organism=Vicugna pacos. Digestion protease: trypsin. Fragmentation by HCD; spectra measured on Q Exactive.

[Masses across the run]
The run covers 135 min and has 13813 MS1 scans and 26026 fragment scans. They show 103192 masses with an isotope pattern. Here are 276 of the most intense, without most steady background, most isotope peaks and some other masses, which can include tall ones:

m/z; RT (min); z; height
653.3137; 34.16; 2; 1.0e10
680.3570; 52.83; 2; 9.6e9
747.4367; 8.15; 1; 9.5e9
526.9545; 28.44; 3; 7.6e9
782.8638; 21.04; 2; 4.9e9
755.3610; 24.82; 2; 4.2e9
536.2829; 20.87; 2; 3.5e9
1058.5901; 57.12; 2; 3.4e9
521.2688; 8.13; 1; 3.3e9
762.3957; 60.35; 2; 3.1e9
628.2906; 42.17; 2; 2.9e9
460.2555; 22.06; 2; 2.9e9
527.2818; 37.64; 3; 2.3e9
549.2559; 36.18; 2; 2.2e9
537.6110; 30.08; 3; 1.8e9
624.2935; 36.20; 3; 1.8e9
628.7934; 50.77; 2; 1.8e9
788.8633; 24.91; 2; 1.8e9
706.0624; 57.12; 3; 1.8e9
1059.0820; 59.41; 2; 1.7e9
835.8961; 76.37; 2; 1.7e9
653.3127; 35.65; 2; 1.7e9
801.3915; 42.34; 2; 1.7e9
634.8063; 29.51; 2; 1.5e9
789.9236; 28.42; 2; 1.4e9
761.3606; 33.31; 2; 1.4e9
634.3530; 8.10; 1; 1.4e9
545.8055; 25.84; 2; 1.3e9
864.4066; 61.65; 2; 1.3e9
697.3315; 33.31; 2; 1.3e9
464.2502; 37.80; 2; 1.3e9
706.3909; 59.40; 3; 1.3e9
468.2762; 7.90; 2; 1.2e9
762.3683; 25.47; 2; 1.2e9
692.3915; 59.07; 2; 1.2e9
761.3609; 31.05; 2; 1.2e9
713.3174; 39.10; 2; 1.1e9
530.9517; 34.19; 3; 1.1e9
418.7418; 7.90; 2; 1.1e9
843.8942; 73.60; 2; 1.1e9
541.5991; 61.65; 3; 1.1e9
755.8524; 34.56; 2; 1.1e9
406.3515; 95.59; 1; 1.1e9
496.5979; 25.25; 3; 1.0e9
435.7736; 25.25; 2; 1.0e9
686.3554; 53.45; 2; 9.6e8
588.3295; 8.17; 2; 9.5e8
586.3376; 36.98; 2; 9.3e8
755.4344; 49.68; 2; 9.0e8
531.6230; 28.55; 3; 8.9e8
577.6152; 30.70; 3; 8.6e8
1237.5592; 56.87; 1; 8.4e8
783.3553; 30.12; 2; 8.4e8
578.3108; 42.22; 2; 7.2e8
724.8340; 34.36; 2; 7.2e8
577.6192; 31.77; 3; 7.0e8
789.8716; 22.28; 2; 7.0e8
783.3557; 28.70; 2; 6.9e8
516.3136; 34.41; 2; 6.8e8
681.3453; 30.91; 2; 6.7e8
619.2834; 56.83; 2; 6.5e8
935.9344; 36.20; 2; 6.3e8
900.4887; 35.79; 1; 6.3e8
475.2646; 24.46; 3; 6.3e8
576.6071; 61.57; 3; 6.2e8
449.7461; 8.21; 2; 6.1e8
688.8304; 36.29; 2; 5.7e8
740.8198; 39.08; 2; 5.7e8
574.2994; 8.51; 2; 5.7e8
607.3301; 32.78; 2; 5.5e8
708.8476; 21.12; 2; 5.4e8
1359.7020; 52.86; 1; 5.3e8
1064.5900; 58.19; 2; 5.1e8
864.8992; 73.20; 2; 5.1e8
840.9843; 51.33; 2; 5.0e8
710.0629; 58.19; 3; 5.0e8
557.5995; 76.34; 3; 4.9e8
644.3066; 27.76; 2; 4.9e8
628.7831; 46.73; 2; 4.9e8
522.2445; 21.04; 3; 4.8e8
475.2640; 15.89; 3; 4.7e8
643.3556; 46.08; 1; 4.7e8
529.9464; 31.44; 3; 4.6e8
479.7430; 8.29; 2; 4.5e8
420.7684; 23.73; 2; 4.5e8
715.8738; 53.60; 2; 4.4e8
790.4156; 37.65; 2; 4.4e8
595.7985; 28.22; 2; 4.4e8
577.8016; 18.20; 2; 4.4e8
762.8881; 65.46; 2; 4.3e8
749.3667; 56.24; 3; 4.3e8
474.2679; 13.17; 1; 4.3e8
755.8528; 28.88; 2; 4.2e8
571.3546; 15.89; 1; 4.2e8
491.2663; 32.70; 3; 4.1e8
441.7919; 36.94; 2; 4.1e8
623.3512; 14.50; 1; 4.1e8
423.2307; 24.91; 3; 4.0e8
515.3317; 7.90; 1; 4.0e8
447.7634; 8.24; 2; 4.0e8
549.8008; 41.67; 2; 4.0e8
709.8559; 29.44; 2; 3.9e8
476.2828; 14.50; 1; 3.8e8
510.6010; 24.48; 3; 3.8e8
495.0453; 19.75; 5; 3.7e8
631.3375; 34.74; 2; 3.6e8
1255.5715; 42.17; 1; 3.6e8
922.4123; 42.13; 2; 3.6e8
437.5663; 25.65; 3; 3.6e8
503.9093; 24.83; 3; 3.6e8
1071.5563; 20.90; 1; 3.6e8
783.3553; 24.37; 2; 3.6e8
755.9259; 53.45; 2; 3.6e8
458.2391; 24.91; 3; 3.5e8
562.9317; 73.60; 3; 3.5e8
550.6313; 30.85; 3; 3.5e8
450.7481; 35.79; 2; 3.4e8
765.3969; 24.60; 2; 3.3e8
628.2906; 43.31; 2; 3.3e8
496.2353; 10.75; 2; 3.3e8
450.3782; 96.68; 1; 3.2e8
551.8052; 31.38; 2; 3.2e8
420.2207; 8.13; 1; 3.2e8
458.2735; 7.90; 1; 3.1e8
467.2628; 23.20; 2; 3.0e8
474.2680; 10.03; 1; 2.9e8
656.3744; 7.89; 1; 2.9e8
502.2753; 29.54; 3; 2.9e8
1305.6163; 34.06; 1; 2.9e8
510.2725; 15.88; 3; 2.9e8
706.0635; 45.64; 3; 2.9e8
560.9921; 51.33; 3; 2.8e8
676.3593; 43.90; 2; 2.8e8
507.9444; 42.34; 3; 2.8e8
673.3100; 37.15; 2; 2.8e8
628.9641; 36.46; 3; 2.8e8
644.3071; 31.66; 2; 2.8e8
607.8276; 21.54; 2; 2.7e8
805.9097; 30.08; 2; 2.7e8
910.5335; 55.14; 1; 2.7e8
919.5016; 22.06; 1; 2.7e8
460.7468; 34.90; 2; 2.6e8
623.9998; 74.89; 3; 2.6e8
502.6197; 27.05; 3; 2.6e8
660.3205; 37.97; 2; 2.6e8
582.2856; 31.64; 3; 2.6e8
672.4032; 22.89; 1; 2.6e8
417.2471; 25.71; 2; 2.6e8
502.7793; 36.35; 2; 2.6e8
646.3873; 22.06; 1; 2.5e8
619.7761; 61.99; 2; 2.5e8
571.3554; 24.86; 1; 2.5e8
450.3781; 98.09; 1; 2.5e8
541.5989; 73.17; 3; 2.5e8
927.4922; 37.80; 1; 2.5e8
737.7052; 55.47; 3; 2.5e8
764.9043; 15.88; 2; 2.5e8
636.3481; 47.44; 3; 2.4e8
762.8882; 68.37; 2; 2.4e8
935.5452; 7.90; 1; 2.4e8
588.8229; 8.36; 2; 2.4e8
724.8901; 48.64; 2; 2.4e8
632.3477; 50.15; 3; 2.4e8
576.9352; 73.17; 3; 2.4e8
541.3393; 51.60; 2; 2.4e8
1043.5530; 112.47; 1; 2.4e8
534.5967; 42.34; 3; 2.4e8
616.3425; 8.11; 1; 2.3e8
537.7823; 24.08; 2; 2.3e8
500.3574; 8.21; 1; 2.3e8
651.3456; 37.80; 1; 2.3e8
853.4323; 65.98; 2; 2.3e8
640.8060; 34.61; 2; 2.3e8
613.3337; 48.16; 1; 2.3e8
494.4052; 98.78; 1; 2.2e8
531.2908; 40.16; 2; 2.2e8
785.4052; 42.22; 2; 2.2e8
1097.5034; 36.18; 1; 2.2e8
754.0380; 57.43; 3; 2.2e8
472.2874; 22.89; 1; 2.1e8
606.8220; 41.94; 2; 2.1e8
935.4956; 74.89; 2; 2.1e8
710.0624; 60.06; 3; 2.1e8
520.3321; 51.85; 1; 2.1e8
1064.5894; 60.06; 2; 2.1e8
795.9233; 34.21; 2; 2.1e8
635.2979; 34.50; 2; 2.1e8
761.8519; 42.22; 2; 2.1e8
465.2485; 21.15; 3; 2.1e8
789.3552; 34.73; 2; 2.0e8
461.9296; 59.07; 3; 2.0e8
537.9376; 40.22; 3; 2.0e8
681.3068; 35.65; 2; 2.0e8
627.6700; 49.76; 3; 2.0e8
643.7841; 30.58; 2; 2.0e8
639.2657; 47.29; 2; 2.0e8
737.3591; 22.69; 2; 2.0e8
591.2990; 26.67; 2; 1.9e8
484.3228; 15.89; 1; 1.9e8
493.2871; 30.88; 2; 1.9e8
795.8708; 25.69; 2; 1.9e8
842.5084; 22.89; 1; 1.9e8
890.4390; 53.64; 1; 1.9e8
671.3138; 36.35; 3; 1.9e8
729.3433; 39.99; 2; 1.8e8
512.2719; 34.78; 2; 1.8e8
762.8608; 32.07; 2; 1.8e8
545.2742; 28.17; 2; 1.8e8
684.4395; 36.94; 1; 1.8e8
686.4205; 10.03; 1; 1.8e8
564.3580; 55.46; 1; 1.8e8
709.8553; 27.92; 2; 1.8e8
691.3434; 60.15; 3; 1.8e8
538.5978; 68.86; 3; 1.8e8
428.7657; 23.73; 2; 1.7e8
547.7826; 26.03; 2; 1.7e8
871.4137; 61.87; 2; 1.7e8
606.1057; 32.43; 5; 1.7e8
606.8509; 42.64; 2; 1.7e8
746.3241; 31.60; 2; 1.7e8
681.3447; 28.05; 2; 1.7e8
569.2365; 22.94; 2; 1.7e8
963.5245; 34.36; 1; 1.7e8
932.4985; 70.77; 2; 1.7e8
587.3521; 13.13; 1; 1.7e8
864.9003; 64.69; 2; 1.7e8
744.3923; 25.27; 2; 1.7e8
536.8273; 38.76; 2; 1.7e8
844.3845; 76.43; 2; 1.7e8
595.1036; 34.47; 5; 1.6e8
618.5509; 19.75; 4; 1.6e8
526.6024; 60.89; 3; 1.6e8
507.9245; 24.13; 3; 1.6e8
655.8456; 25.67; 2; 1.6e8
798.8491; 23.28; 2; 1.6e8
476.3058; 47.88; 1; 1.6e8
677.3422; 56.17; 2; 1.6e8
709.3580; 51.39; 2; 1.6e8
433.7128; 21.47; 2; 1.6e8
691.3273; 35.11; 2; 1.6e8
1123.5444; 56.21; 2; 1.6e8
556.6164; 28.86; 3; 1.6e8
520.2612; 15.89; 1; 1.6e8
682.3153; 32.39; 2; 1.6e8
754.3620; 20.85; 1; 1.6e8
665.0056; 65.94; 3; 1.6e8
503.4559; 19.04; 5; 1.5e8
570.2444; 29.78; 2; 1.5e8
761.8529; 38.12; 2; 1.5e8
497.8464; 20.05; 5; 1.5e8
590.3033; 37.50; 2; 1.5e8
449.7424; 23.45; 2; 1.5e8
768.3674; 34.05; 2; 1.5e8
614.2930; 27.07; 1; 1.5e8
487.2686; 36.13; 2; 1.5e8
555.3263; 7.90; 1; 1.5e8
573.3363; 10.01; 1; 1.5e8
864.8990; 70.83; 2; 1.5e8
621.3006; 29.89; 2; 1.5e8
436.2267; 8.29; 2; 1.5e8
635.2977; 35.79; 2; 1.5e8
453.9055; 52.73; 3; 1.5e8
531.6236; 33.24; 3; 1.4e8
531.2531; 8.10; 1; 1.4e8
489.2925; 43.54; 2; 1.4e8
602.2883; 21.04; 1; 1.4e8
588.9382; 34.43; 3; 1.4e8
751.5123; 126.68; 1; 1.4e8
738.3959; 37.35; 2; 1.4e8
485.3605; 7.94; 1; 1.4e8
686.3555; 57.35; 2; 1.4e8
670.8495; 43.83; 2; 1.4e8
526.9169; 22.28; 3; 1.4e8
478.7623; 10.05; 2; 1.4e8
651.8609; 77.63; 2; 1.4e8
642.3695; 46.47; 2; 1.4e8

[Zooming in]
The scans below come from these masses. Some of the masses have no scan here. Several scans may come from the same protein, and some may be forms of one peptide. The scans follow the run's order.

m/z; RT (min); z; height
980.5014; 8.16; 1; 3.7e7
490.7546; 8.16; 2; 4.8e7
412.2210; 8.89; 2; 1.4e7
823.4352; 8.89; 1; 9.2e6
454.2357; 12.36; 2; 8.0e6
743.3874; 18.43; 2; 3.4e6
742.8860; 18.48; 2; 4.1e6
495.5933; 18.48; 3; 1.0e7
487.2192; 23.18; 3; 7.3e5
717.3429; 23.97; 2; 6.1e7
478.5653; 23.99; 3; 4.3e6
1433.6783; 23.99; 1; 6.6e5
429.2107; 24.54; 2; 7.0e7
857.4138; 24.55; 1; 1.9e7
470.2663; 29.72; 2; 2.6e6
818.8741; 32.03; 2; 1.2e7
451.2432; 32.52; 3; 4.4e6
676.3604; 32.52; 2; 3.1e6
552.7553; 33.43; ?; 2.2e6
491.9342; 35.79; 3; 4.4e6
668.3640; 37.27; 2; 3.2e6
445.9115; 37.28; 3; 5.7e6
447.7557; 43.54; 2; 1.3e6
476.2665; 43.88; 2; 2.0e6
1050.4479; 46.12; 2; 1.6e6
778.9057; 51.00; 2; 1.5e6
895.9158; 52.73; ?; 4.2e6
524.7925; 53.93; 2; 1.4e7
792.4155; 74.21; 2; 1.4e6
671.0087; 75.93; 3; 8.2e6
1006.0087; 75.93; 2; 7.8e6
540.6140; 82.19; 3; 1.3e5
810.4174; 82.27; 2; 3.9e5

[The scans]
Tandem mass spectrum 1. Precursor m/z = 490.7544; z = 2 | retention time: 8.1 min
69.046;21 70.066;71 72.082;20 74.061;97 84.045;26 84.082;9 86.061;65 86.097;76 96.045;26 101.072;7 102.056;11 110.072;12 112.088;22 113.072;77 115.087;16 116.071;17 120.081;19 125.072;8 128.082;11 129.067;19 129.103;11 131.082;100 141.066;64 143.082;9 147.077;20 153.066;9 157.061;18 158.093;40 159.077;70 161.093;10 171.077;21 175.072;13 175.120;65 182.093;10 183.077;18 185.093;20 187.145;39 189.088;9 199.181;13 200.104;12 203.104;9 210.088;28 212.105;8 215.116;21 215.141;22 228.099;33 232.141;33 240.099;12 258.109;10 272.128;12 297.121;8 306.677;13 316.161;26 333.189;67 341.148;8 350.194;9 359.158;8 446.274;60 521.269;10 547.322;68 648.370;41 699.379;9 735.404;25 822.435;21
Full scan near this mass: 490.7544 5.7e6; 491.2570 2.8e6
Candidate sequences: {"GTSSTTLTGR": "99%"}
Ion assignments: 175.120 is y1; 232.141 is y2; 333.189 is y3; 446.274 is y4; 547.322 is y5; 648.370 is y6; 735.404 is y7; 822.435 is y8; 159.077 is b2; 158.093 is y1-NH3; 215.116 is y2-NH3; 316.161 is y3-NH3; 141.066 is b2-H2O; 228.099 is b3-H2O; 131.082 is a2; 147.077 is int. SS-CO; 157.061 is int. SS-H2O; 161.093 is int. TS-CO; 171.077 is int. TS-H2O; 175.072 is int. SS; 185.093 is int. TT-H2O; 187.145 is int. TL-CO; 189.088 is int. TS; 203.104 is int. TT; 215.141 is int. TL; 74.061 is Imm-T; 86.097 is Imm-L/I; 112.088 is Imm-R-NH3

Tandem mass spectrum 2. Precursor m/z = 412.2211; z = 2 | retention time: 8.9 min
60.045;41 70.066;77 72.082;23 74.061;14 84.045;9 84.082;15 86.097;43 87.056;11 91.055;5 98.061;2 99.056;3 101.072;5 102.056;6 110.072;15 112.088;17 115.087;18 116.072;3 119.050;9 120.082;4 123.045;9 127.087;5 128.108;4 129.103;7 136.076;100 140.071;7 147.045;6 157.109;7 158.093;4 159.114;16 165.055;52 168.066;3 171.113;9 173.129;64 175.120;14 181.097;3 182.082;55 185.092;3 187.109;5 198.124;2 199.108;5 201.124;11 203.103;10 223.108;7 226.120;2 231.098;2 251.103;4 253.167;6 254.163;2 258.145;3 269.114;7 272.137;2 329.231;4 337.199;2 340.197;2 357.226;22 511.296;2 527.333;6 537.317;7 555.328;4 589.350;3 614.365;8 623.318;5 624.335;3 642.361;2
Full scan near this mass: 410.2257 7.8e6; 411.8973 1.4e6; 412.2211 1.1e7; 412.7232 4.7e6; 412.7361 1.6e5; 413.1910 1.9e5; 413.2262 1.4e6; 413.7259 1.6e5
Candidate sequences: {"SLRPTSY": "85%"}
Ion assignments: 182.082 is y1; 269.114 is y2; 623.318 is y5; 201.124 is b2; 357.226 is b3; 555.328 is b5; 642.361 is b6; 251.103 is y2-H2O; 340.197 is b3-NH3; 537.317 is b5-H2O; 60.045 is a1; 173.129 is a2; 329.231 is a3; 527.333 is a5; 614.365 is a6; 171.113 is int. PT-CO; 181.097 is int. PT-H2O; 199.108 is int. PT; 254.163 is int. RP; 70.066 is Imm-P; 74.061 is Imm-T; 86.097 is Imm-L/I; 112.088 is Imm-R-NH3; 136.076 is Imm-Y

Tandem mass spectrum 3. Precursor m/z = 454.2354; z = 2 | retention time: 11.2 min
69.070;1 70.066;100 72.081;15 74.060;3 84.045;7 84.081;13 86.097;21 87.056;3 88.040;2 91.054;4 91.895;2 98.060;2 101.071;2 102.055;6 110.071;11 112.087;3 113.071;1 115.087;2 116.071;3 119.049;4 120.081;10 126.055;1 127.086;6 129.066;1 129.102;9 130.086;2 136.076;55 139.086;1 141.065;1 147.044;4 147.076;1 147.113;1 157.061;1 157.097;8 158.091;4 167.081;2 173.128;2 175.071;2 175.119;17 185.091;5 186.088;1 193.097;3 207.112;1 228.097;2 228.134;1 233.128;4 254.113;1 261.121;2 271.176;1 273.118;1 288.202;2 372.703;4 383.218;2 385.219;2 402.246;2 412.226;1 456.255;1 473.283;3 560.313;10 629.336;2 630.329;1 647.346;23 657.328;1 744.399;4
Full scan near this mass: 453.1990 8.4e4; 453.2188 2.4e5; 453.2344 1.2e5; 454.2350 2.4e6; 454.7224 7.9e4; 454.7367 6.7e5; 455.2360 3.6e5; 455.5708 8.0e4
Candidate sequences: {"YPSSANLR": "99%"}
Ion assignments: 175.119 is y1; 288.202 is y2; 402.246 is y3; 473.283 is y4; 560.313 is y5; 647.346 is y6; 744.399 is y7; 372.703 is y7 2+; 261.121 is b2; 158.091 is y1-NH3; 271.176 is y2-NH3; 385.219 is y3-NH3; 456.255 is y4-NH3; 629.336 is y6-H2O; 233.128 is a2; 147.076 is int. SS-CO; 157.061 is int. SS-H2O; 157.097 is int. PS-CO; 167.081 is int. PS-H2O; 175.071 is int. SS; 185.091 is int. PS; 186.088 is int. AN; 228.134 is int. NL; 273.118 is int. SAN; 70.066 is Imm-P; 86.097 is Imm-L/I; 87.056 is Imm-N; 112.087 is Imm-R-NH3; 136.076 is Imm-Y

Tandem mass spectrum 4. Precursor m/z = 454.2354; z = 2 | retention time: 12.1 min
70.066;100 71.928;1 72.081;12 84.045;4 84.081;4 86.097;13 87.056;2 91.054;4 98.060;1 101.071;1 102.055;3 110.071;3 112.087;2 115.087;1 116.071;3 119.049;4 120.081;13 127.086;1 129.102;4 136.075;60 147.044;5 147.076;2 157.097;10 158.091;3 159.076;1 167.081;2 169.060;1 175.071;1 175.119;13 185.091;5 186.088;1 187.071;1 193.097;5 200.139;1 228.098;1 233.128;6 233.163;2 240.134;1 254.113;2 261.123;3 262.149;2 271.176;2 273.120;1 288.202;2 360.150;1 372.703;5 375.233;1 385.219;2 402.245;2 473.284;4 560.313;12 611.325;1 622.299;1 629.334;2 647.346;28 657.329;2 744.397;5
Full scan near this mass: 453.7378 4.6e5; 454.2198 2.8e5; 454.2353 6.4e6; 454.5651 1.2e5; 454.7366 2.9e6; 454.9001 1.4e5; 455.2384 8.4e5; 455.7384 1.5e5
Same precursor as scan 3. Recurring here: that scan's y1, y2, y3, y4, y5, y6, y7 and y7 2+.
Candidate sequences: {"YPSSANLR": "99%"}
Ion assignments: 175.119 is y1; 288.202 is y2; 402.245 is y3; 473.284 is y4; 560.313 is y5; 647.346 is y6; 744.397 is y7; 372.703 is y7 2+; 261.123 is b2; 158.091 is y1-NH3; 271.176 is y2-NH3; 385.219 is y3-NH3; 629.334 is y6-H2O; 233.128 is a2; 147.076 is int. SS-CO; 157.097 is int. PS-CO; 159.076 is int. SA; 167.081 is int. PS-H2O; 175.071 is int. SS; 185.091 is int. PS; 186.088 is int. AN; 273.120 is int. SAN; 360.150 is int. SSAN; 70.066 is Imm-P; 86.097 is Imm-L/I; 87.056 is Imm-N; 112.087 is Imm-R-NH3; 136.075 is Imm-Y

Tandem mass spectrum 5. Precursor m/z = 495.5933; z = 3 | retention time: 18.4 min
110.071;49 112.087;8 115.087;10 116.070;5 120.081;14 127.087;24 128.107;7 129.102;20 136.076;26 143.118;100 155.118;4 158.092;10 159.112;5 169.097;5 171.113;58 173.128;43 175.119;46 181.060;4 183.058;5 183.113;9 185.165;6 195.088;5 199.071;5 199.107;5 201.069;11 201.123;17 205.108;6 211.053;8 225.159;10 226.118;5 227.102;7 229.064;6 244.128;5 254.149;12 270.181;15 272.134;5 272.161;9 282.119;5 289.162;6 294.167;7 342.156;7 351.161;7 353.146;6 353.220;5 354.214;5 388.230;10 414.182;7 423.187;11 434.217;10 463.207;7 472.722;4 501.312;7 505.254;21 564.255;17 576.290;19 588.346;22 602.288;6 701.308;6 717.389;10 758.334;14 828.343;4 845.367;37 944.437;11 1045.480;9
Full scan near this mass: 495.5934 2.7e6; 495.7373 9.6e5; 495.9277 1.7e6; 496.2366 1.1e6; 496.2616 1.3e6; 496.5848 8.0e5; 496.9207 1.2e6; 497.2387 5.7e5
Candidate sequences: {"GLVAVTVSGHTC(+57.02)QR": "99%"}
Ion assignments: 175.119 is y1; 463.207 is y3; 564.255 is y4; 701.308 is y5; 351.161 is y5 2+; 758.334 is y6; 845.367 is y7; 423.187 is y7 2+; 944.437 is y8; 472.722 is y8 2+; 1045.480 is y9; 171.113 is b2; 270.181 is b3; 158.092 is y1-NH3; 342.156 is y5-H2O 2+; 828.343 is y7-NH3; 414.182 is y7-H2O 2+; 143.118 is a2; 173.128 is int. VT-CO; 183.113 is int. VT-H2O; 195.088 is int. GH; 201.123 is int. VT; 226.118 is int. VSG-H2O; 244.128 is int. VSG; 254.149 is int. AVT-H2O; 272.161 is int. AVT; 282.119 is int. SGH; 110.071 is Imm-H; 112.087 is Imm-R-NH3

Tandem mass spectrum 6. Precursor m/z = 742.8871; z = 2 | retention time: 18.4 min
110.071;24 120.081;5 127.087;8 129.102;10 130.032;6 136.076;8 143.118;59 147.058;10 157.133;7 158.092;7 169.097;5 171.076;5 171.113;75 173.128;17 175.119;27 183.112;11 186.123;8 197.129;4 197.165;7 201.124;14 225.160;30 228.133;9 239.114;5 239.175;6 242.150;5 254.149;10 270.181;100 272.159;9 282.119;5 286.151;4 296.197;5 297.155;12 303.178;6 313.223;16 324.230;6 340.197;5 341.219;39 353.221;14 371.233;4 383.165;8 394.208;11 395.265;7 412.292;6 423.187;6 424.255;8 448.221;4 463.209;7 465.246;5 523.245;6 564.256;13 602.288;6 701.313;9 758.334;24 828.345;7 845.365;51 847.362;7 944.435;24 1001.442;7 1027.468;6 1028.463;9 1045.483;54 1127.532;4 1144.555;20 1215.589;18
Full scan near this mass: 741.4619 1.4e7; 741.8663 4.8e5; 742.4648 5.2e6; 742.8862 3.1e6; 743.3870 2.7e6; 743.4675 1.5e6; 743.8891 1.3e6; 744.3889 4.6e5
Same neutral mass as scan 5, at another charge and at about the same time. Recurring here: scan 5's y3, y4, y5, y6, y7, y7 2+, y8 and y9.
Candidate sequences: {"GLVAVTVSGHTC(+57.02)QR": "99%"}
Ion assignments: 175.119 is y1; 303.178 is y2; 463.209 is y3; 564.256 is y4; 701.313 is y5; 758.334 is y6; 845.365 is y7; 423.187 is y7 2+; 944.435 is y8; 1045.483 is y9; 523.245 is y9 2+; 1144.555 is y10; 1215.589 is y11; 171.113 is b2; 270.181 is b3; 341.219 is b4; 158.092 is y1-NH3; 286.151 is y2-NH3; 828.345 is y7-NH3; 1027.468 is y9-H2O; 1028.463 is y9-NH3; 1127.532 is y10-NH3; 143.118 is a2; 313.223 is a4; 173.128 is int. VT-CO; 183.112 is int. VT-H2O; 201.124 is int. VT; 239.114 is int. HT; 254.149 is int. AVT-H2O; 272.159 is int. AVT; 282.119 is int. SGH; 383.165 is int. SGHT; 110.071 is Imm-H

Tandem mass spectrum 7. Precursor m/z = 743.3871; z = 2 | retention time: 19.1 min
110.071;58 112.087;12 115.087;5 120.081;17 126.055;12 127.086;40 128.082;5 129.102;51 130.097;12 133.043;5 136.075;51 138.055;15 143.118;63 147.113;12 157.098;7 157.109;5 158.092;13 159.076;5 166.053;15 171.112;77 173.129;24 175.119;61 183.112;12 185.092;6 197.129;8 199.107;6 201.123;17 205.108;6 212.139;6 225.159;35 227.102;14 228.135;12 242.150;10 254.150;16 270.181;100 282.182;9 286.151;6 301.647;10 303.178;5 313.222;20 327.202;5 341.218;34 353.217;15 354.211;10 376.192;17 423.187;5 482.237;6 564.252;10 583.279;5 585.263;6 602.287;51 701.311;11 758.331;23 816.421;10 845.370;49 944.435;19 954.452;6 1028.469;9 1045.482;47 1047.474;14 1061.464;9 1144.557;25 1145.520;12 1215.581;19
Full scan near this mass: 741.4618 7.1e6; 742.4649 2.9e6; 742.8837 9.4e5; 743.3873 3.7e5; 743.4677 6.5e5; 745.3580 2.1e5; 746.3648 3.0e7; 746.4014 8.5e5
Candidate sequences: {"GLVAVTVSGHTC(+57.02)QR as its M+1 isotope": "99%"}
Ion assignments: 175.119 is y1; 303.178 is y2; 564.252 is y4; 701.311 is y5; 758.331 is y6; 845.370 is y7; 423.187 is y7 2+; 944.435 is y8; 1045.482 is y9; 1144.557 is y10; 1215.581 is y11; 171.112 is b2; 270.181 is b3; 341.218 is b4; 157.109 is y1-H2O; 158.092 is y1-NH3; 286.151 is y2-NH3; 143.118 is a2; 313.222 is a4; 173.129 is int. VT-CO; 183.112 is int. VT-H2O; 201.123 is int. VT; 110.071 is Imm-H; 112.087 is Imm-R-NH3; 133.043 is Imm-C(cam)

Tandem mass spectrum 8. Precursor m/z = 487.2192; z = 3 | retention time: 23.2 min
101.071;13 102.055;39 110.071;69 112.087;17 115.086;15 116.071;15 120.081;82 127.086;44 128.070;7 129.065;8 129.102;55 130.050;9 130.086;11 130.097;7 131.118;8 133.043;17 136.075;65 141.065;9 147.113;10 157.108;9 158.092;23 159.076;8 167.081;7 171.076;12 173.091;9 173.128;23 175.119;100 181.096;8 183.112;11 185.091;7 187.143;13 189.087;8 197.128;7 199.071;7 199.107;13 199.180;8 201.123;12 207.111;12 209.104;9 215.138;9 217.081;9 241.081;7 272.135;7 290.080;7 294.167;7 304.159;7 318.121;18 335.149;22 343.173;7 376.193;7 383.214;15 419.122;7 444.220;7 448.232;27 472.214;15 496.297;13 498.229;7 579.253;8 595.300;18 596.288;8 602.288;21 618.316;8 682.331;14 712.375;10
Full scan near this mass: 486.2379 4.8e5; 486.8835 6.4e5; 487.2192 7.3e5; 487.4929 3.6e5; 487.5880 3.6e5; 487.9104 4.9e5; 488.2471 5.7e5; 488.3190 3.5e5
Candidate sequences: {"KC(+57.02)EEETSFIC(+57.02)R as its M+1 isotope": "99%"}
Ion assignments: 175.119 is y1; 335.149 is y2; 448.232 is y3; 595.300 is y4; 682.331 is y5; 157.108 is y1-H2O; 158.092 is y1-NH3; 318.121 is y2-NH3; 419.122 is int. C(+57.02)EE; 102.055 is Imm-E; 112.087 is Imm-R-NH3; 120.081 is Imm-F; 133.043 is Imm-C(cam)

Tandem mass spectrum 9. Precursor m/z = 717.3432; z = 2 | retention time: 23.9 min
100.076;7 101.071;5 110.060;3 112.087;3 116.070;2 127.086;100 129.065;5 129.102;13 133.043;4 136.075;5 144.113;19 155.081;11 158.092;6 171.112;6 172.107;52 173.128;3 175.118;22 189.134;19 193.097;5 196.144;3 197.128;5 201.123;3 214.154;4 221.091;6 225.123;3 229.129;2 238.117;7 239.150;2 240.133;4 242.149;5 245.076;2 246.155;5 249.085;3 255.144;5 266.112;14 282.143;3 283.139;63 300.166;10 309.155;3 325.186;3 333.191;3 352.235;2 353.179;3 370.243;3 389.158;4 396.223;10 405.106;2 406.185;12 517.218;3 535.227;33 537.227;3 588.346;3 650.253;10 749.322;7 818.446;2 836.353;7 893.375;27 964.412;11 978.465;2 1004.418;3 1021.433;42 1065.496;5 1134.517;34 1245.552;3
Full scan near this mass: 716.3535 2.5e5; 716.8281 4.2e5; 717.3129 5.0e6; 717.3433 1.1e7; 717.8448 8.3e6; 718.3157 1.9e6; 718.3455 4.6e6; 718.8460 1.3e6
Candidate sequences: {"(+43.01)-KQLGAGSVDEC(+57.02)AR": "90%"}
Ion assignments: 175.118 is y1; 246.155 is y2; 406.185 is y3; 535.227 is y4; 650.253 is y5; 749.322 is y6; 836.353 is y7; 893.375 is y8; 964.412 is y9; 1021.433 is y10; 1134.517 is y11; 172.107 is b1; 300.166 is b2; 158.092 is y1-NH3; 229.129 is y2-NH3; 389.158 is y3-NH3; 517.218 is y4-H2O; 1245.552 is y12-NH3; 283.139 is b2-NH3; 396.223 is b3-NH3; 144.113 is a1; 129.065 is int. GA; 171.112 is int. LG; 214.154 is int. QL-CO; 242.149 is int. QL; 245.076 is int. DE; 405.106 is int. DEC(+57.02); 101.071 is Imm-Q; 112.087 is Imm-R-NH3; 133.043 is Imm-C(cam)

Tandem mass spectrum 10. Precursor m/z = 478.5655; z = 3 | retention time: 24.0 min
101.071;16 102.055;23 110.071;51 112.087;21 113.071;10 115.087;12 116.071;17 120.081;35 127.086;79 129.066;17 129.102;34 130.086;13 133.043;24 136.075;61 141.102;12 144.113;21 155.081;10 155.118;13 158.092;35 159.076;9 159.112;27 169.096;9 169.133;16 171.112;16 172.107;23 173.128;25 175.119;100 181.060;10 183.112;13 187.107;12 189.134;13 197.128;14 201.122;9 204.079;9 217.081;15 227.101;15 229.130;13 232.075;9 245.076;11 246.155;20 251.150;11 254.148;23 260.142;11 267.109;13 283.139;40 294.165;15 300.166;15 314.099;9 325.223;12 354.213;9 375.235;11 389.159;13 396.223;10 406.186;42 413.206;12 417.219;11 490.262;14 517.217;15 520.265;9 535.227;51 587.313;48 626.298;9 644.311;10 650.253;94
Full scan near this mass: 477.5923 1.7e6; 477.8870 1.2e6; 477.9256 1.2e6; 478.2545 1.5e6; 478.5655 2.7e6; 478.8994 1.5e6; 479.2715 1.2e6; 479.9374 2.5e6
The same neutral mass as scan 9, at another charge and at about the same time. The peaks in common include that scan's b1, b2, y1, y2, y3, y4 and y5.
Candidate sequences: {"(+43.01)-KQLGAGSVDEC(+57.02)AR": "60%", "K(+43.01)QLGAGSVDEC(+57.02)AR": "30%"}
Ion assignments, assuming the first: 175.119 is y1; 246.155 is y2; 406.186 is y3; 535.227 is y4; 650.253 is y5; 172.107 is b1; 300.166 is b2; 158.092 is y1-NH3; 229.130 is y2-NH3; 389.159 is y3-NH3; 517.217 is y4-H2O; 283.139 is b2-NH3; 396.223 is b3-NH3; 144.113 is a1; 101.071 is Imm-Q; 102.055 is Imm-E; 112.087 is Imm-R-NH3; 133.043 is Imm-C(cam)

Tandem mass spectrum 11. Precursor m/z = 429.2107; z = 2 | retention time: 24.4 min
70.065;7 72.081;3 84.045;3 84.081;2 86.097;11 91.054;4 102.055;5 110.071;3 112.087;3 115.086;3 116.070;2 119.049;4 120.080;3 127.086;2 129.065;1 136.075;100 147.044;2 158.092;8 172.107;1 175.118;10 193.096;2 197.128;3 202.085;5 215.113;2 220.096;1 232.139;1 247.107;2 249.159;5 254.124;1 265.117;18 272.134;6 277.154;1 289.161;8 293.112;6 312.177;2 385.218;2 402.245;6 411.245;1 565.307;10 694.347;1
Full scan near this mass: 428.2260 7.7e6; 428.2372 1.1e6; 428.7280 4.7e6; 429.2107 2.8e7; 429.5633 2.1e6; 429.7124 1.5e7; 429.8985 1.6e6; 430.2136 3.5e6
Candidate sequences: {"YEYLGGR": "99%"}
Ion assignments: 175.118 is y1; 232.139 is y2; 289.161 is y3; 402.245 is y4; 565.307 is y5; 694.347 is y6; 293.112 is b2; 158.092 is y1-NH3; 215.113 is y2-NH3; 272.134 is y3-NH3; 385.218 is y4-NH3; 265.117 is a2; 249.159 is int. YL-CO; 277.154 is int. YL; 84.045 is Imm-E-H2O; 86.097 is Imm-L/I; 102.055 is Imm-E; 112.087 is Imm-R-NH3; 136.075 is Imm-Y

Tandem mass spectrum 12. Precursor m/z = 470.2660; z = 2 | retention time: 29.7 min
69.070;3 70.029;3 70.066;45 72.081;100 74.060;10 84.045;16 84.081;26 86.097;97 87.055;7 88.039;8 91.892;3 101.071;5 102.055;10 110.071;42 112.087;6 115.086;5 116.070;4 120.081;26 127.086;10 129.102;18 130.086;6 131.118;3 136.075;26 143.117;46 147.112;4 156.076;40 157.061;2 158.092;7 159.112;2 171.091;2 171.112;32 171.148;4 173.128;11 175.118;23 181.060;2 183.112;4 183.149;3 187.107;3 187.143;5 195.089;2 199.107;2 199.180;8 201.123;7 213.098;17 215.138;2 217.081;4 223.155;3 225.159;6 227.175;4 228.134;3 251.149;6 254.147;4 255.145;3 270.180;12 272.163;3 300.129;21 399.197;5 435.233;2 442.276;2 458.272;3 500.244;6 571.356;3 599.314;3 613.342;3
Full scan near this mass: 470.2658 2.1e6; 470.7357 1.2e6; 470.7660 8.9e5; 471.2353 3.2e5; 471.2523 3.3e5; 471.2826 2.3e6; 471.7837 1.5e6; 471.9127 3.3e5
Against scan 5, this peptide measures about 545.24 Da lighter. Recurring here: scan 5's b2 and b3. Shifted by that mass: scan 5's y6 to 213.098 (y2 here), y7 to 300.129 (y3 here), y8 to 399.197 (y4 here), y9 to 500.244 (y5 here).
Candidate sequences: {"GLVAVTVSGH": "99%"}
Ion assignments: 156.076 is y1; 213.098 is y2; 300.129 is y3; 399.197 is y4; 500.244 is y5; 599.314 is y6; 171.112 is b2; 270.180 is b3; 195.089 is y2-H2O; 143.117 is a2; 159.112 is int. VS-CO; 173.128 is int. VT-CO; 183.112 is int. VT-H2O; 187.107 is int. VS; 201.123 is int. VT; 72.081 is Imm-V; 74.060 is Imm-T; 86.097 is Imm-L/I; 110.071 is Imm-H

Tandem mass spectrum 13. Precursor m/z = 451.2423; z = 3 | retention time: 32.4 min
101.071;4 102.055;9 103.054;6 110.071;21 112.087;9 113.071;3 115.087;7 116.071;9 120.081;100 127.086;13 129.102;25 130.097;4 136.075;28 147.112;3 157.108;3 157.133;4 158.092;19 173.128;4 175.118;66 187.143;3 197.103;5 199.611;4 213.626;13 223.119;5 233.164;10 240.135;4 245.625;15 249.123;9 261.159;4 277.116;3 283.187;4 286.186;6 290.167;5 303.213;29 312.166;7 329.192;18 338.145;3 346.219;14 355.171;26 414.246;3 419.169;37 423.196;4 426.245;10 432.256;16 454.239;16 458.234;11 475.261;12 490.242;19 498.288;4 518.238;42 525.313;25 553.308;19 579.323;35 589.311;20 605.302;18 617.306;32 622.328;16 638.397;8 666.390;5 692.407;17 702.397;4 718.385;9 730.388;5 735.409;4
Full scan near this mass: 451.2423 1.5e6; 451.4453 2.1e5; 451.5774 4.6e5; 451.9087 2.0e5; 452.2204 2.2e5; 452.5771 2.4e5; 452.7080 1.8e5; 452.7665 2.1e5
Candidate sequences: {"M(+15.99)RDVVLFEK(+43.01)R": "85%"}
Ion assignments: 175.118 is y1; 346.219 is y2; 475.261 is y3; 622.328 is y4; 735.409 is y5; 419.169 is b3; 518.238 is b4; 617.306 is b5; 730.388 is b6; 157.108 is y1-H2O; 158.092 is y1-NH3; 329.192 is y2-NH3; 458.234 is y3-NH3; 605.302 is y4-NH3; 718.385 is y5-NH3; 355.171 is b3-CH4SO; 454.239 is b4-CH4SO; 553.308 is b5-CH4SO; 666.390 is b6-CH4SO; 490.242 is a4; 589.311 is a5; 702.397 is a6; 233.164 is int. LF-CO; 249.123 is int. FE-CO; 261.159 is int. LF; 277.116 is int. FE; 102.055 is Imm-E; 112.087 is Imm-R-NH3; 120.081 is Imm-F

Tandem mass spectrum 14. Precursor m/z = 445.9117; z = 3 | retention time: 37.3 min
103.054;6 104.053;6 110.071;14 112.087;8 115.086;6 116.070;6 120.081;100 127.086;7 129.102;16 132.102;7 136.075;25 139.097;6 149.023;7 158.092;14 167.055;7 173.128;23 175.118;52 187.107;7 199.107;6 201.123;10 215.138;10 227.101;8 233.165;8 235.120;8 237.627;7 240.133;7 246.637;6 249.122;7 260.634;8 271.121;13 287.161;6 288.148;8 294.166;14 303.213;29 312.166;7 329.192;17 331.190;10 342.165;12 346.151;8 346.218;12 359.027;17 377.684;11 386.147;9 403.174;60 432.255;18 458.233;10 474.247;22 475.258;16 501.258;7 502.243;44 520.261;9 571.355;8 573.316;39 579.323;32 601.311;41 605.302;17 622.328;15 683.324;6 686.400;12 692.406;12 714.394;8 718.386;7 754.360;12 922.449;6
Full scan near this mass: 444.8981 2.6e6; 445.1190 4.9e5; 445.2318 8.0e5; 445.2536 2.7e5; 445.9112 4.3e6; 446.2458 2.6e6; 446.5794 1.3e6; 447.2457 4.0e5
Relative to scan 13, this peptide measures about 15.99 Da lighter. The peaks in common include that scan's y1, y2, y3 and y4. Shifted by that mass: scan 13's b3 to 403.174, b4 to 502.243, b5 to 601.311, b6 to 714.394.
Candidate sequences: {"MRDVVLFEK(+43.01)R": "90%"}
Ion assignments: 175.118 is y1; 346.218 is y2; 475.258 is y3; 622.328 is y4; 288.148 is b2; 403.174 is b3; 502.243 is b4; 601.311 is b5; 714.394 is b6; 158.092 is y1-NH3; 329.192 is y2-NH3; 458.233 is y3-NH3; 605.302 is y4-NH3; 718.386 is y5-NH3; 271.121 is b2-NH3; 386.147 is b3-NH3; 474.247 is a4; 573.316 is a5; 686.400 is a6; 104.053 is Imm-M; 112.087 is Imm-R-NH3; 120.081 is Imm-F

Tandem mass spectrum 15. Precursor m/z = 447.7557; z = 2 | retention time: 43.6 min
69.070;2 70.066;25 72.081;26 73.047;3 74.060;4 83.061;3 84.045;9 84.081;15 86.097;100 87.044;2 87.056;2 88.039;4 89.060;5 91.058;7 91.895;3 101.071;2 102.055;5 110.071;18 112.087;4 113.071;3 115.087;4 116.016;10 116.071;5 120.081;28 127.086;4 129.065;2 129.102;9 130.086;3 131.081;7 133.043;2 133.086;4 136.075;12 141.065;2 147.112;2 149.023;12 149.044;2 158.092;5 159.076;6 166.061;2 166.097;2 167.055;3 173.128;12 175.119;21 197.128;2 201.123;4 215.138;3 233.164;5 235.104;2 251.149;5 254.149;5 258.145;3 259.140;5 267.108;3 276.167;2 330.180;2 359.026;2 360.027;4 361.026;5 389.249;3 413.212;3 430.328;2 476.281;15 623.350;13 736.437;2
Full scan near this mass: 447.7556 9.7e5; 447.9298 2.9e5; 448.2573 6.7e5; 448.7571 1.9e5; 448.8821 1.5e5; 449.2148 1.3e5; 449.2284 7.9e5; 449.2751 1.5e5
Candidate sequences: {"ASLFSLTR": "99%"}
Ion assignments: 175.119 is y1; 276.167 is y2; 389.249 is y3; 476.281 is y4; 623.350 is y5; 736.437 is y6; 159.076 is b2; 158.092 is y1-NH3; 259.140 is y2-NH3; 141.065 is b2-H2O; 254.149 is b3-H2O; 131.081 is a2; 173.128 is int. SL-CO; 197.128 is int. LT-H2O; 201.123 is int. SL; 215.138 is int. LT; 74.060 is Imm-T; 86.097 is Imm-L/I; 112.087 is Imm-R-NH3; 120.081 is Imm-F

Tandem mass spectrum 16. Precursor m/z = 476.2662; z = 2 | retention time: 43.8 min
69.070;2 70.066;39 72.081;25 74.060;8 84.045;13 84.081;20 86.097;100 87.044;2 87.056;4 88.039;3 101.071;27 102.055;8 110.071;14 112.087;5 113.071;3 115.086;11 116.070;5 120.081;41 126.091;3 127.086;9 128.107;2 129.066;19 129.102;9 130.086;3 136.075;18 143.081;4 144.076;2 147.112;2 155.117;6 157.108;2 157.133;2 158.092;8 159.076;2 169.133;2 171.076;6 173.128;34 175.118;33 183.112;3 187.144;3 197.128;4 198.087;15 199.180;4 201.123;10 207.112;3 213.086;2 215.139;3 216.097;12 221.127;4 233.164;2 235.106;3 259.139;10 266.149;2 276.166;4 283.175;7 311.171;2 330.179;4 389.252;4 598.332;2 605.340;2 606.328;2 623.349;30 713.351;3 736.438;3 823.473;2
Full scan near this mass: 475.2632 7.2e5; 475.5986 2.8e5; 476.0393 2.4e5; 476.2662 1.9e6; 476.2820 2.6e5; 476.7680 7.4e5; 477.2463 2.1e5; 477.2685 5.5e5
Compared with scan 15, this peptide measures about 57.02 Da heavier. The peaks in common include that scan's y1, y2, y3, y5 and y6. Shifted by that mass: that scan's b2 to 216.097 (b3 here).
Candidate sequences: {"GASLFSLTR": "99%"}
Ion assignments: 175.118 is y1; 276.166 is y2; 389.252 is y3; 623.349 is y5; 736.438 is y6; 823.473 is y7; 129.066 is b2; 216.097 is b3; 157.108 is y1-H2O; 158.092 is y1-NH3; 259.139 is y2-NH3; 605.340 is y5-H2O; 606.328 is y5-NH3; 198.087 is b3-H2O; 311.171 is b4-H2O; 101.071 is a2; 159.076 is int. AS; 173.128 is int. SL-CO; 183.112 is int. SL-H2O; 187.144 is int. LT-CO; 197.128 is int. LT-H2O; 201.123 is int. SL; 207.112 is int. FS-CO; 215.139 is int. LT; 235.106 is int. FS; 74.060 is Imm-T; 86.097 is Imm-L/I; 112.087 is Imm-R-NH3; 120.081 is Imm-F

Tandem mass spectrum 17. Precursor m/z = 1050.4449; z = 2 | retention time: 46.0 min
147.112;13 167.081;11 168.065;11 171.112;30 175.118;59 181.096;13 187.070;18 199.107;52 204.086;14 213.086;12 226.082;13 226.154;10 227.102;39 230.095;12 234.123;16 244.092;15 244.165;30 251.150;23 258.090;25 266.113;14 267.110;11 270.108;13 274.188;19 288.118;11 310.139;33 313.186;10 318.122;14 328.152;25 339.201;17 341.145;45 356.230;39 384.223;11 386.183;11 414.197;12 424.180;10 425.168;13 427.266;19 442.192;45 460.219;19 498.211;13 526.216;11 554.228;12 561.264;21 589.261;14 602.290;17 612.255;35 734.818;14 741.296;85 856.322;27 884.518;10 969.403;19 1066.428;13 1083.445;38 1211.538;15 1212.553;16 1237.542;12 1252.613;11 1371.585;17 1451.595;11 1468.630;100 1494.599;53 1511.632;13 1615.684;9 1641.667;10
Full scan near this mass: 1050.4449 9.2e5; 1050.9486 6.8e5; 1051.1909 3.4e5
Candidate sequences: no reliable match

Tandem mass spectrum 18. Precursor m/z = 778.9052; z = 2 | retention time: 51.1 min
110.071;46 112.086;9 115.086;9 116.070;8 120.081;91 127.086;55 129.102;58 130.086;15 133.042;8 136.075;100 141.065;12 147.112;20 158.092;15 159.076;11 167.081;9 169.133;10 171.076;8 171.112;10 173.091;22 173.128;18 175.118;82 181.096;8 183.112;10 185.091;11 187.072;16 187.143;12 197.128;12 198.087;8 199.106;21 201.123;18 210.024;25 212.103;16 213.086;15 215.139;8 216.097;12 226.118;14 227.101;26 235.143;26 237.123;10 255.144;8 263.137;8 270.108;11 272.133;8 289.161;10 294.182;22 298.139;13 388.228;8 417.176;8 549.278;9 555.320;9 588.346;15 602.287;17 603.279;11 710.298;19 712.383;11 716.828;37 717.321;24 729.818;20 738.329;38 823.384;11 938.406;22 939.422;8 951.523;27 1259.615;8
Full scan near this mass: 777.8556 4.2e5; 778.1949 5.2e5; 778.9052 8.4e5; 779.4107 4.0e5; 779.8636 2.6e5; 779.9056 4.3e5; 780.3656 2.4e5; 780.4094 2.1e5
Candidate sequences: no confident match

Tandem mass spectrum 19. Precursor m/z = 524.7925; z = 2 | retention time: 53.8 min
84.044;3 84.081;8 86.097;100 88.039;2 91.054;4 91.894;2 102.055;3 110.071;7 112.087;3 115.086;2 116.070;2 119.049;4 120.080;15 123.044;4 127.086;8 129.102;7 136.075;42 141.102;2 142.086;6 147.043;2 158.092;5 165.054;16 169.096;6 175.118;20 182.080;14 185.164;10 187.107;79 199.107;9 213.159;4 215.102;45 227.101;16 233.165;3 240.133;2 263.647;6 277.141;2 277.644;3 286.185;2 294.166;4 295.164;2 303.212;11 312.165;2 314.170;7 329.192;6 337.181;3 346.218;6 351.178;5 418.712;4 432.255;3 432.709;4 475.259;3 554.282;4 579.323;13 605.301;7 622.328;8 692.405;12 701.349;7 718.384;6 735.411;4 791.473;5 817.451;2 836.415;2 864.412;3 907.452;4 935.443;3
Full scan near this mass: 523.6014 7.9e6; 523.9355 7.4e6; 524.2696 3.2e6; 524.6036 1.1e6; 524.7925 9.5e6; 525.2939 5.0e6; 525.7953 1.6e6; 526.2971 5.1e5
Relative to scan 14, this peptide measures about 287.14 Da lighter. The peaks in common include that scan's y1, y2, y3 and y4. Moved by the same mass: scan 14's b4 to 215.102 (b2 here), b5 to 314.170 (b3 here).
Candidate sequences: {"DVVLFEK(+43.01)R": "80%"}
Ion assignments: 175.118 is y1; 346.218 is y2; 475.259 is y3; 622.328 is y4; 735.411 is y5; 215.102 is b2; 314.170 is b3; 158.092 is y1-NH3; 329.192 is y2-NH3; 605.301 is y4-NH3; 718.384 is y5-NH3; 817.451 is y6-NH3; 88.039 is a1; 187.107 is a2; 185.164 is int. VL-CO; 213.159 is int. VL; 84.044 is Imm-E-H2O; 86.097 is Imm-L/I; 102.055 is Imm-E; 112.087 is Imm-R-NH3; 120.080 is Imm-F

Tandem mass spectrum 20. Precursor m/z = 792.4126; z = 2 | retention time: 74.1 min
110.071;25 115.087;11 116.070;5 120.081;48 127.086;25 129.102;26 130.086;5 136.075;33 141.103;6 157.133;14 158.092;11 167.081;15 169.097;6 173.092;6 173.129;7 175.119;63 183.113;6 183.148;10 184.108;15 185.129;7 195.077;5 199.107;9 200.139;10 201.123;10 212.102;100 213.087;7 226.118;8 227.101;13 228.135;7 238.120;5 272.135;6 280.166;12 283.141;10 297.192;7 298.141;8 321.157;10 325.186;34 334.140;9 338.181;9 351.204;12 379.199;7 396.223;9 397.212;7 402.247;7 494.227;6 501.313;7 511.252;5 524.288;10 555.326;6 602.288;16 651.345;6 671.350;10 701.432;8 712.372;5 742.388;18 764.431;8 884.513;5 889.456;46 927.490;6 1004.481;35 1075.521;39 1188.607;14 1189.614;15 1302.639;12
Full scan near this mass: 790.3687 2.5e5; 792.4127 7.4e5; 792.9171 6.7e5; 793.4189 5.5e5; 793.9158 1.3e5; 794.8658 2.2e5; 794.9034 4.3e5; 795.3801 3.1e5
Candidate sequences: {"IAPNLADFAFSVYR": "99%"}
Ion assignments: 175.119 is y1; 338.181 is y2; 524.288 is y4; 671.350 is y5; 742.388 is y6; 889.456 is y7; 1004.481 is y8; 1075.521 is y9; 1188.607 is y10; 1302.639 is y11; 185.129 is b2; 396.223 is b4; 158.092 is y1-NH3; 321.157 is y2-NH3; 494.227 is y8-NH3 2+; 379.199 is b4-NH3; 157.133 is a2; 141.103 is int. AP-CO; 169.097 is int. AP; 184.108 is int. PN-CO; 200.139 is int. NL-CO; 212.102 is int. PN; 228.135 is int. NL; 283.141 is int. APN; 325.186 is int. PNL; 334.140 is int. ADF; 511.252 is int. PNLAD; 120.081 is Imm-F; 136.075 is Imm-Y; 1189.614 is y10 isotope

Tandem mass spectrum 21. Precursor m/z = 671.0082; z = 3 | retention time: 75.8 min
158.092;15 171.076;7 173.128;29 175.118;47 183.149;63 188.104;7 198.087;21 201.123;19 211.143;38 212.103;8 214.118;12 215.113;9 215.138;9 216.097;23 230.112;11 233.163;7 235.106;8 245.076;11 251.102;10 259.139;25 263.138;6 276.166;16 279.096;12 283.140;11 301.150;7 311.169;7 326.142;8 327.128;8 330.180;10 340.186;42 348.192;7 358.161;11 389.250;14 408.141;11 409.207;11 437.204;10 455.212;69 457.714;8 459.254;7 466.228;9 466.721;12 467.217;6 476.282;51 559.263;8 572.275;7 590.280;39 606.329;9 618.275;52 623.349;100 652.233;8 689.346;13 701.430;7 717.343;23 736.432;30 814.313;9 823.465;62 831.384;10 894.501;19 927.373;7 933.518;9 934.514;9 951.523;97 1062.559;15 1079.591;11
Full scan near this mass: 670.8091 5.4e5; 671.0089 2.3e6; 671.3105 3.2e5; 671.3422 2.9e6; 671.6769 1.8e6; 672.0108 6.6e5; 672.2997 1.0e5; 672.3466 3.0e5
Compared with scan 16, this peptide measures about 1059.48 Da heavier. The peaks in common include scan 16's y1, y2, y3, y5, y6 and y7.
Candidate sequences: {"PLEDYVNTQGASLFSLTR": "99%"}
Ion assignments: 175.118 is y1; 276.166 is y2; 389.250 is y3; 476.282 is y4; 623.349 is y5; 736.432 is y6; 823.465 is y7; 894.501 is y8; 951.523 is y9; 211.143 is b2; 340.186 is b3; 455.212 is b4; 618.275 is b5; 717.343 is b6; 831.384 is b7; 158.092 is y1-NH3; 259.139 is y2-NH3; 459.254 is y4-NH3; 933.518 is y9-H2O; 1062.559 is y10-NH3; 437.204 is b4-H2O; 183.149 is a2; 590.280 is a5; 689.346 is a6; 173.128 is int. SL-CO; 188.104 is int. NT-CO; 198.087 is int. NT-H2O; 201.123 is int. SL; 212.103 is int. TQ-H2O; 214.118 is int. VN; 215.138 is int. LT; 216.097 is int. NT; 230.112 is int. TQ; 235.106 is int. FS; 245.076 is int. ED; 251.102 is int. DY-CO; 263.138 is int. YV; 279.096 is int. DY; 330.180 is int. SLF-H2O; 348.192 is int. SLF; 358.161 is int. LED; 408.141 is int. EDY; 934.514 is y9-H2O isotope

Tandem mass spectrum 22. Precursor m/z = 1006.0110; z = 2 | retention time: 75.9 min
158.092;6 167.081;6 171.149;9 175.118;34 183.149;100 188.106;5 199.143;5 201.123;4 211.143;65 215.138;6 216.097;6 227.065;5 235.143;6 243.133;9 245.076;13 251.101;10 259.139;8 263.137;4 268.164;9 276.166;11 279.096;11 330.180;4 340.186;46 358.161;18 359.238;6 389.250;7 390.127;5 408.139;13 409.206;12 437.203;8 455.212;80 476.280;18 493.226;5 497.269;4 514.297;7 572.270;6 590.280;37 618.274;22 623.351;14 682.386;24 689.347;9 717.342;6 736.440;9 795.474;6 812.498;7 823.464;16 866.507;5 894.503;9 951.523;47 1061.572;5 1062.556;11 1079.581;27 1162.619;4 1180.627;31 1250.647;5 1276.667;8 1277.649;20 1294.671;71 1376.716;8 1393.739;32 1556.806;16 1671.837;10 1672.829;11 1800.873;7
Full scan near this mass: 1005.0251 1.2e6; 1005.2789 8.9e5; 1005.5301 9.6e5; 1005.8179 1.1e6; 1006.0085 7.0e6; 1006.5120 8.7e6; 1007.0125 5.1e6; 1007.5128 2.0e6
Same neutral mass as scan 21, at another charge and at about the same time. Recurring here: scan 21's y1, y2, y3, y4, y5, y7, y8 and y9.
Candidate sequences: {"PLEDYVNTQGASLFSLTR": "99%"}
Ion assignments: 175.118 is y1; 276.166 is y2; 389.250 is y3; 476.280 is y4; 623.351 is y5; 823.464 is y7; 894.503 is y8; 951.523 is y9; 1079.581 is y10; 1180.627 is y11; 1294.671 is y12; 1393.739 is y13; 1556.806 is y14; 1671.837 is y15; 1800.873 is y16; 211.143 is b2; 340.186 is b3; 455.212 is b4; 618.274 is b5; 717.342 is b6; 158.092 is y1-NH3; 259.139 is y2-NH3; 1061.572 is y10-H2O; 1062.556 is y10-NH3; 1162.619 is y11-H2O; 1276.667 is y12-H2O; 1277.649 is y12-NH3; 1376.716 is y13-NH3; 437.203 is b4-H2O; 183.149 is a2; 590.280 is a5; 689.347 is a6; 201.123 is int. SL; 215.138 is int. LT; 216.097 is int. NT; 227.065 is int. ED-H2O; 235.143 is int. YV-CO; 243.133 is int. LE; 245.076 is int. ED; 251.101 is int. DY-CO; 263.137 is int. YV; 279.096 is int. DY; 358.161 is int. LED; 390.127 is int. EDY-H2O; 408.139 is int. EDY; 1672.829 is y15 isotope

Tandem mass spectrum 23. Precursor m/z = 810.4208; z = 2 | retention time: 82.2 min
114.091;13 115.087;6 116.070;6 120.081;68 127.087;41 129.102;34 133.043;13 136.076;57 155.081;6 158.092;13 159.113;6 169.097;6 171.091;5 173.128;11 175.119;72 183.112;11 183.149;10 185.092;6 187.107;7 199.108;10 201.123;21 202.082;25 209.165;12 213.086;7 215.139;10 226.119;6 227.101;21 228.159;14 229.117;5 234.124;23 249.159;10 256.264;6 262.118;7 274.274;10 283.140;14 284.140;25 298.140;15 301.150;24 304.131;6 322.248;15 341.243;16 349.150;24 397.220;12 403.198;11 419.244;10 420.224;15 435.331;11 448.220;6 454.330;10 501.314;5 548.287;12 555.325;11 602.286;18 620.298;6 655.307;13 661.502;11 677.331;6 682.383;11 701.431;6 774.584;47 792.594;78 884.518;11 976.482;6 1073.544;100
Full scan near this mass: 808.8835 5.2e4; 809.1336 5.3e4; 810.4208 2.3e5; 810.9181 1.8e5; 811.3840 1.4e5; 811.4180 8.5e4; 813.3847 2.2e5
Candidate sequences: {"VSNFVPWIEEIMR": "90%"}
Ion assignments: 175.119 is y1; 419.244 is y3; 548.287 is y4; 677.331 is y5; 976.482 is y7; 1073.544 is y8; 187.107 is b2; 301.150 is b3; 448.220 is b4; 158.092 is y1-NH3; 169.097 is b2-H2O; 283.140 is b3-H2O; 159.113 is a2; 420.224 is a4; 349.150 is int. SNF; 397.220 is int. PWI; 655.307 is int. PWIEE; 120.081 is Imm-F

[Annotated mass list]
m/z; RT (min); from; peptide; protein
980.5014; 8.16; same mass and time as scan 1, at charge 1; GTSSTTLTGR; PLG
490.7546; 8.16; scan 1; GTSSTTLTGR; PLG
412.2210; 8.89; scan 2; SLRPTSY; PLG
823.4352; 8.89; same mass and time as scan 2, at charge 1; SLRPTSY; PLG
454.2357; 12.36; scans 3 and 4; YPSSANLR; SERPINA1
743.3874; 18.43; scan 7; GLVAVTVSGHTC(+57.02)QR as its M+1 isotope; PLG
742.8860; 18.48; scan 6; GLVAVTVSGHTC(+57.02)QR; PLG
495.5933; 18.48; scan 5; GLVAVTVSGHTC(+57.02)QR; PLG
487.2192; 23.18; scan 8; KC(+57.02)EEETSFIC(+57.02)R as its M+1 isotope; PLG
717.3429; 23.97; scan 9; (+43.01)-KQLGAGSVDEC(+57.02)AR; PLG
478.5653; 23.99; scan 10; (+43.01)-KQLGAGSVDEC(+57.02)AR (site uncertain); PLG
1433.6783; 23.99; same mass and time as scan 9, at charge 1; (+43.01)-KQLGAGSVDEC(+57.02)AR; PLG
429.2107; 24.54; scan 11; YEYLGGR; PLG
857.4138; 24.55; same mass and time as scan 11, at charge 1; YEYLGGR; PLG
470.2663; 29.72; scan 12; GLVAVTVSGH; PLG
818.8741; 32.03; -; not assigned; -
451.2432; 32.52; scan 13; M(+15.99)RDVVLFEK(+43.01)R; PLG
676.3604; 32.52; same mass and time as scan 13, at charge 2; M(+15.99)RDVVLFEK(+43.01)R; PLG
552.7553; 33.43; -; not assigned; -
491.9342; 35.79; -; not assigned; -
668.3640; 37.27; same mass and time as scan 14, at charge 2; MRDVVLFEK(+43.01)R; PLG
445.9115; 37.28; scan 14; MRDVVLFEK(+43.01)R; PLG
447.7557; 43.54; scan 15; ASLFSLTR; PLG
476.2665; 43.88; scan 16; GASLFSLTR; PLG
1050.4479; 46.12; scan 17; not assigned; -
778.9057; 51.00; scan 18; not assigned; -
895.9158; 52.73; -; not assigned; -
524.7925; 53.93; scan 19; DVVLFEK(+43.01)R (uncertain); PLG, if the peptide is right
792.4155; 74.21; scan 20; IAPNLADFAFSVYR; SERPINA1
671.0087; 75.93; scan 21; PLEDYVNTQGASLFSLTR; PLG
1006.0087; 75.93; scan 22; PLEDYVNTQGASLFSLTR; PLG
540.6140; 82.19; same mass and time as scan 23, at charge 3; VSNFVPWIEEIMR; PLG
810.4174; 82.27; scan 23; VSNFVPWIEEIMR; PLG

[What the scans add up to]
- Scans 1, 2, 5, 6, 7, 8, 9, 10, 11, 12, 13, 14, 15, 16, 21, 22 and 23: 12 peptides of Plasminogen (PLG, A0ABM5DNG9). These scans cover residues 43-84, 110-119, 307-320, 411-420, 651-657, 756-762 and 820-832 of its 834 residues. Scan 19 may belong here too.
- Scans 3, 4 and 20: 2 peptides of Alpha-1-antitrypsin isoform X1 (SERPINA1, A0ABM5DFR8). These scans cover residues 125-138 and 379-386 of its 493 residues.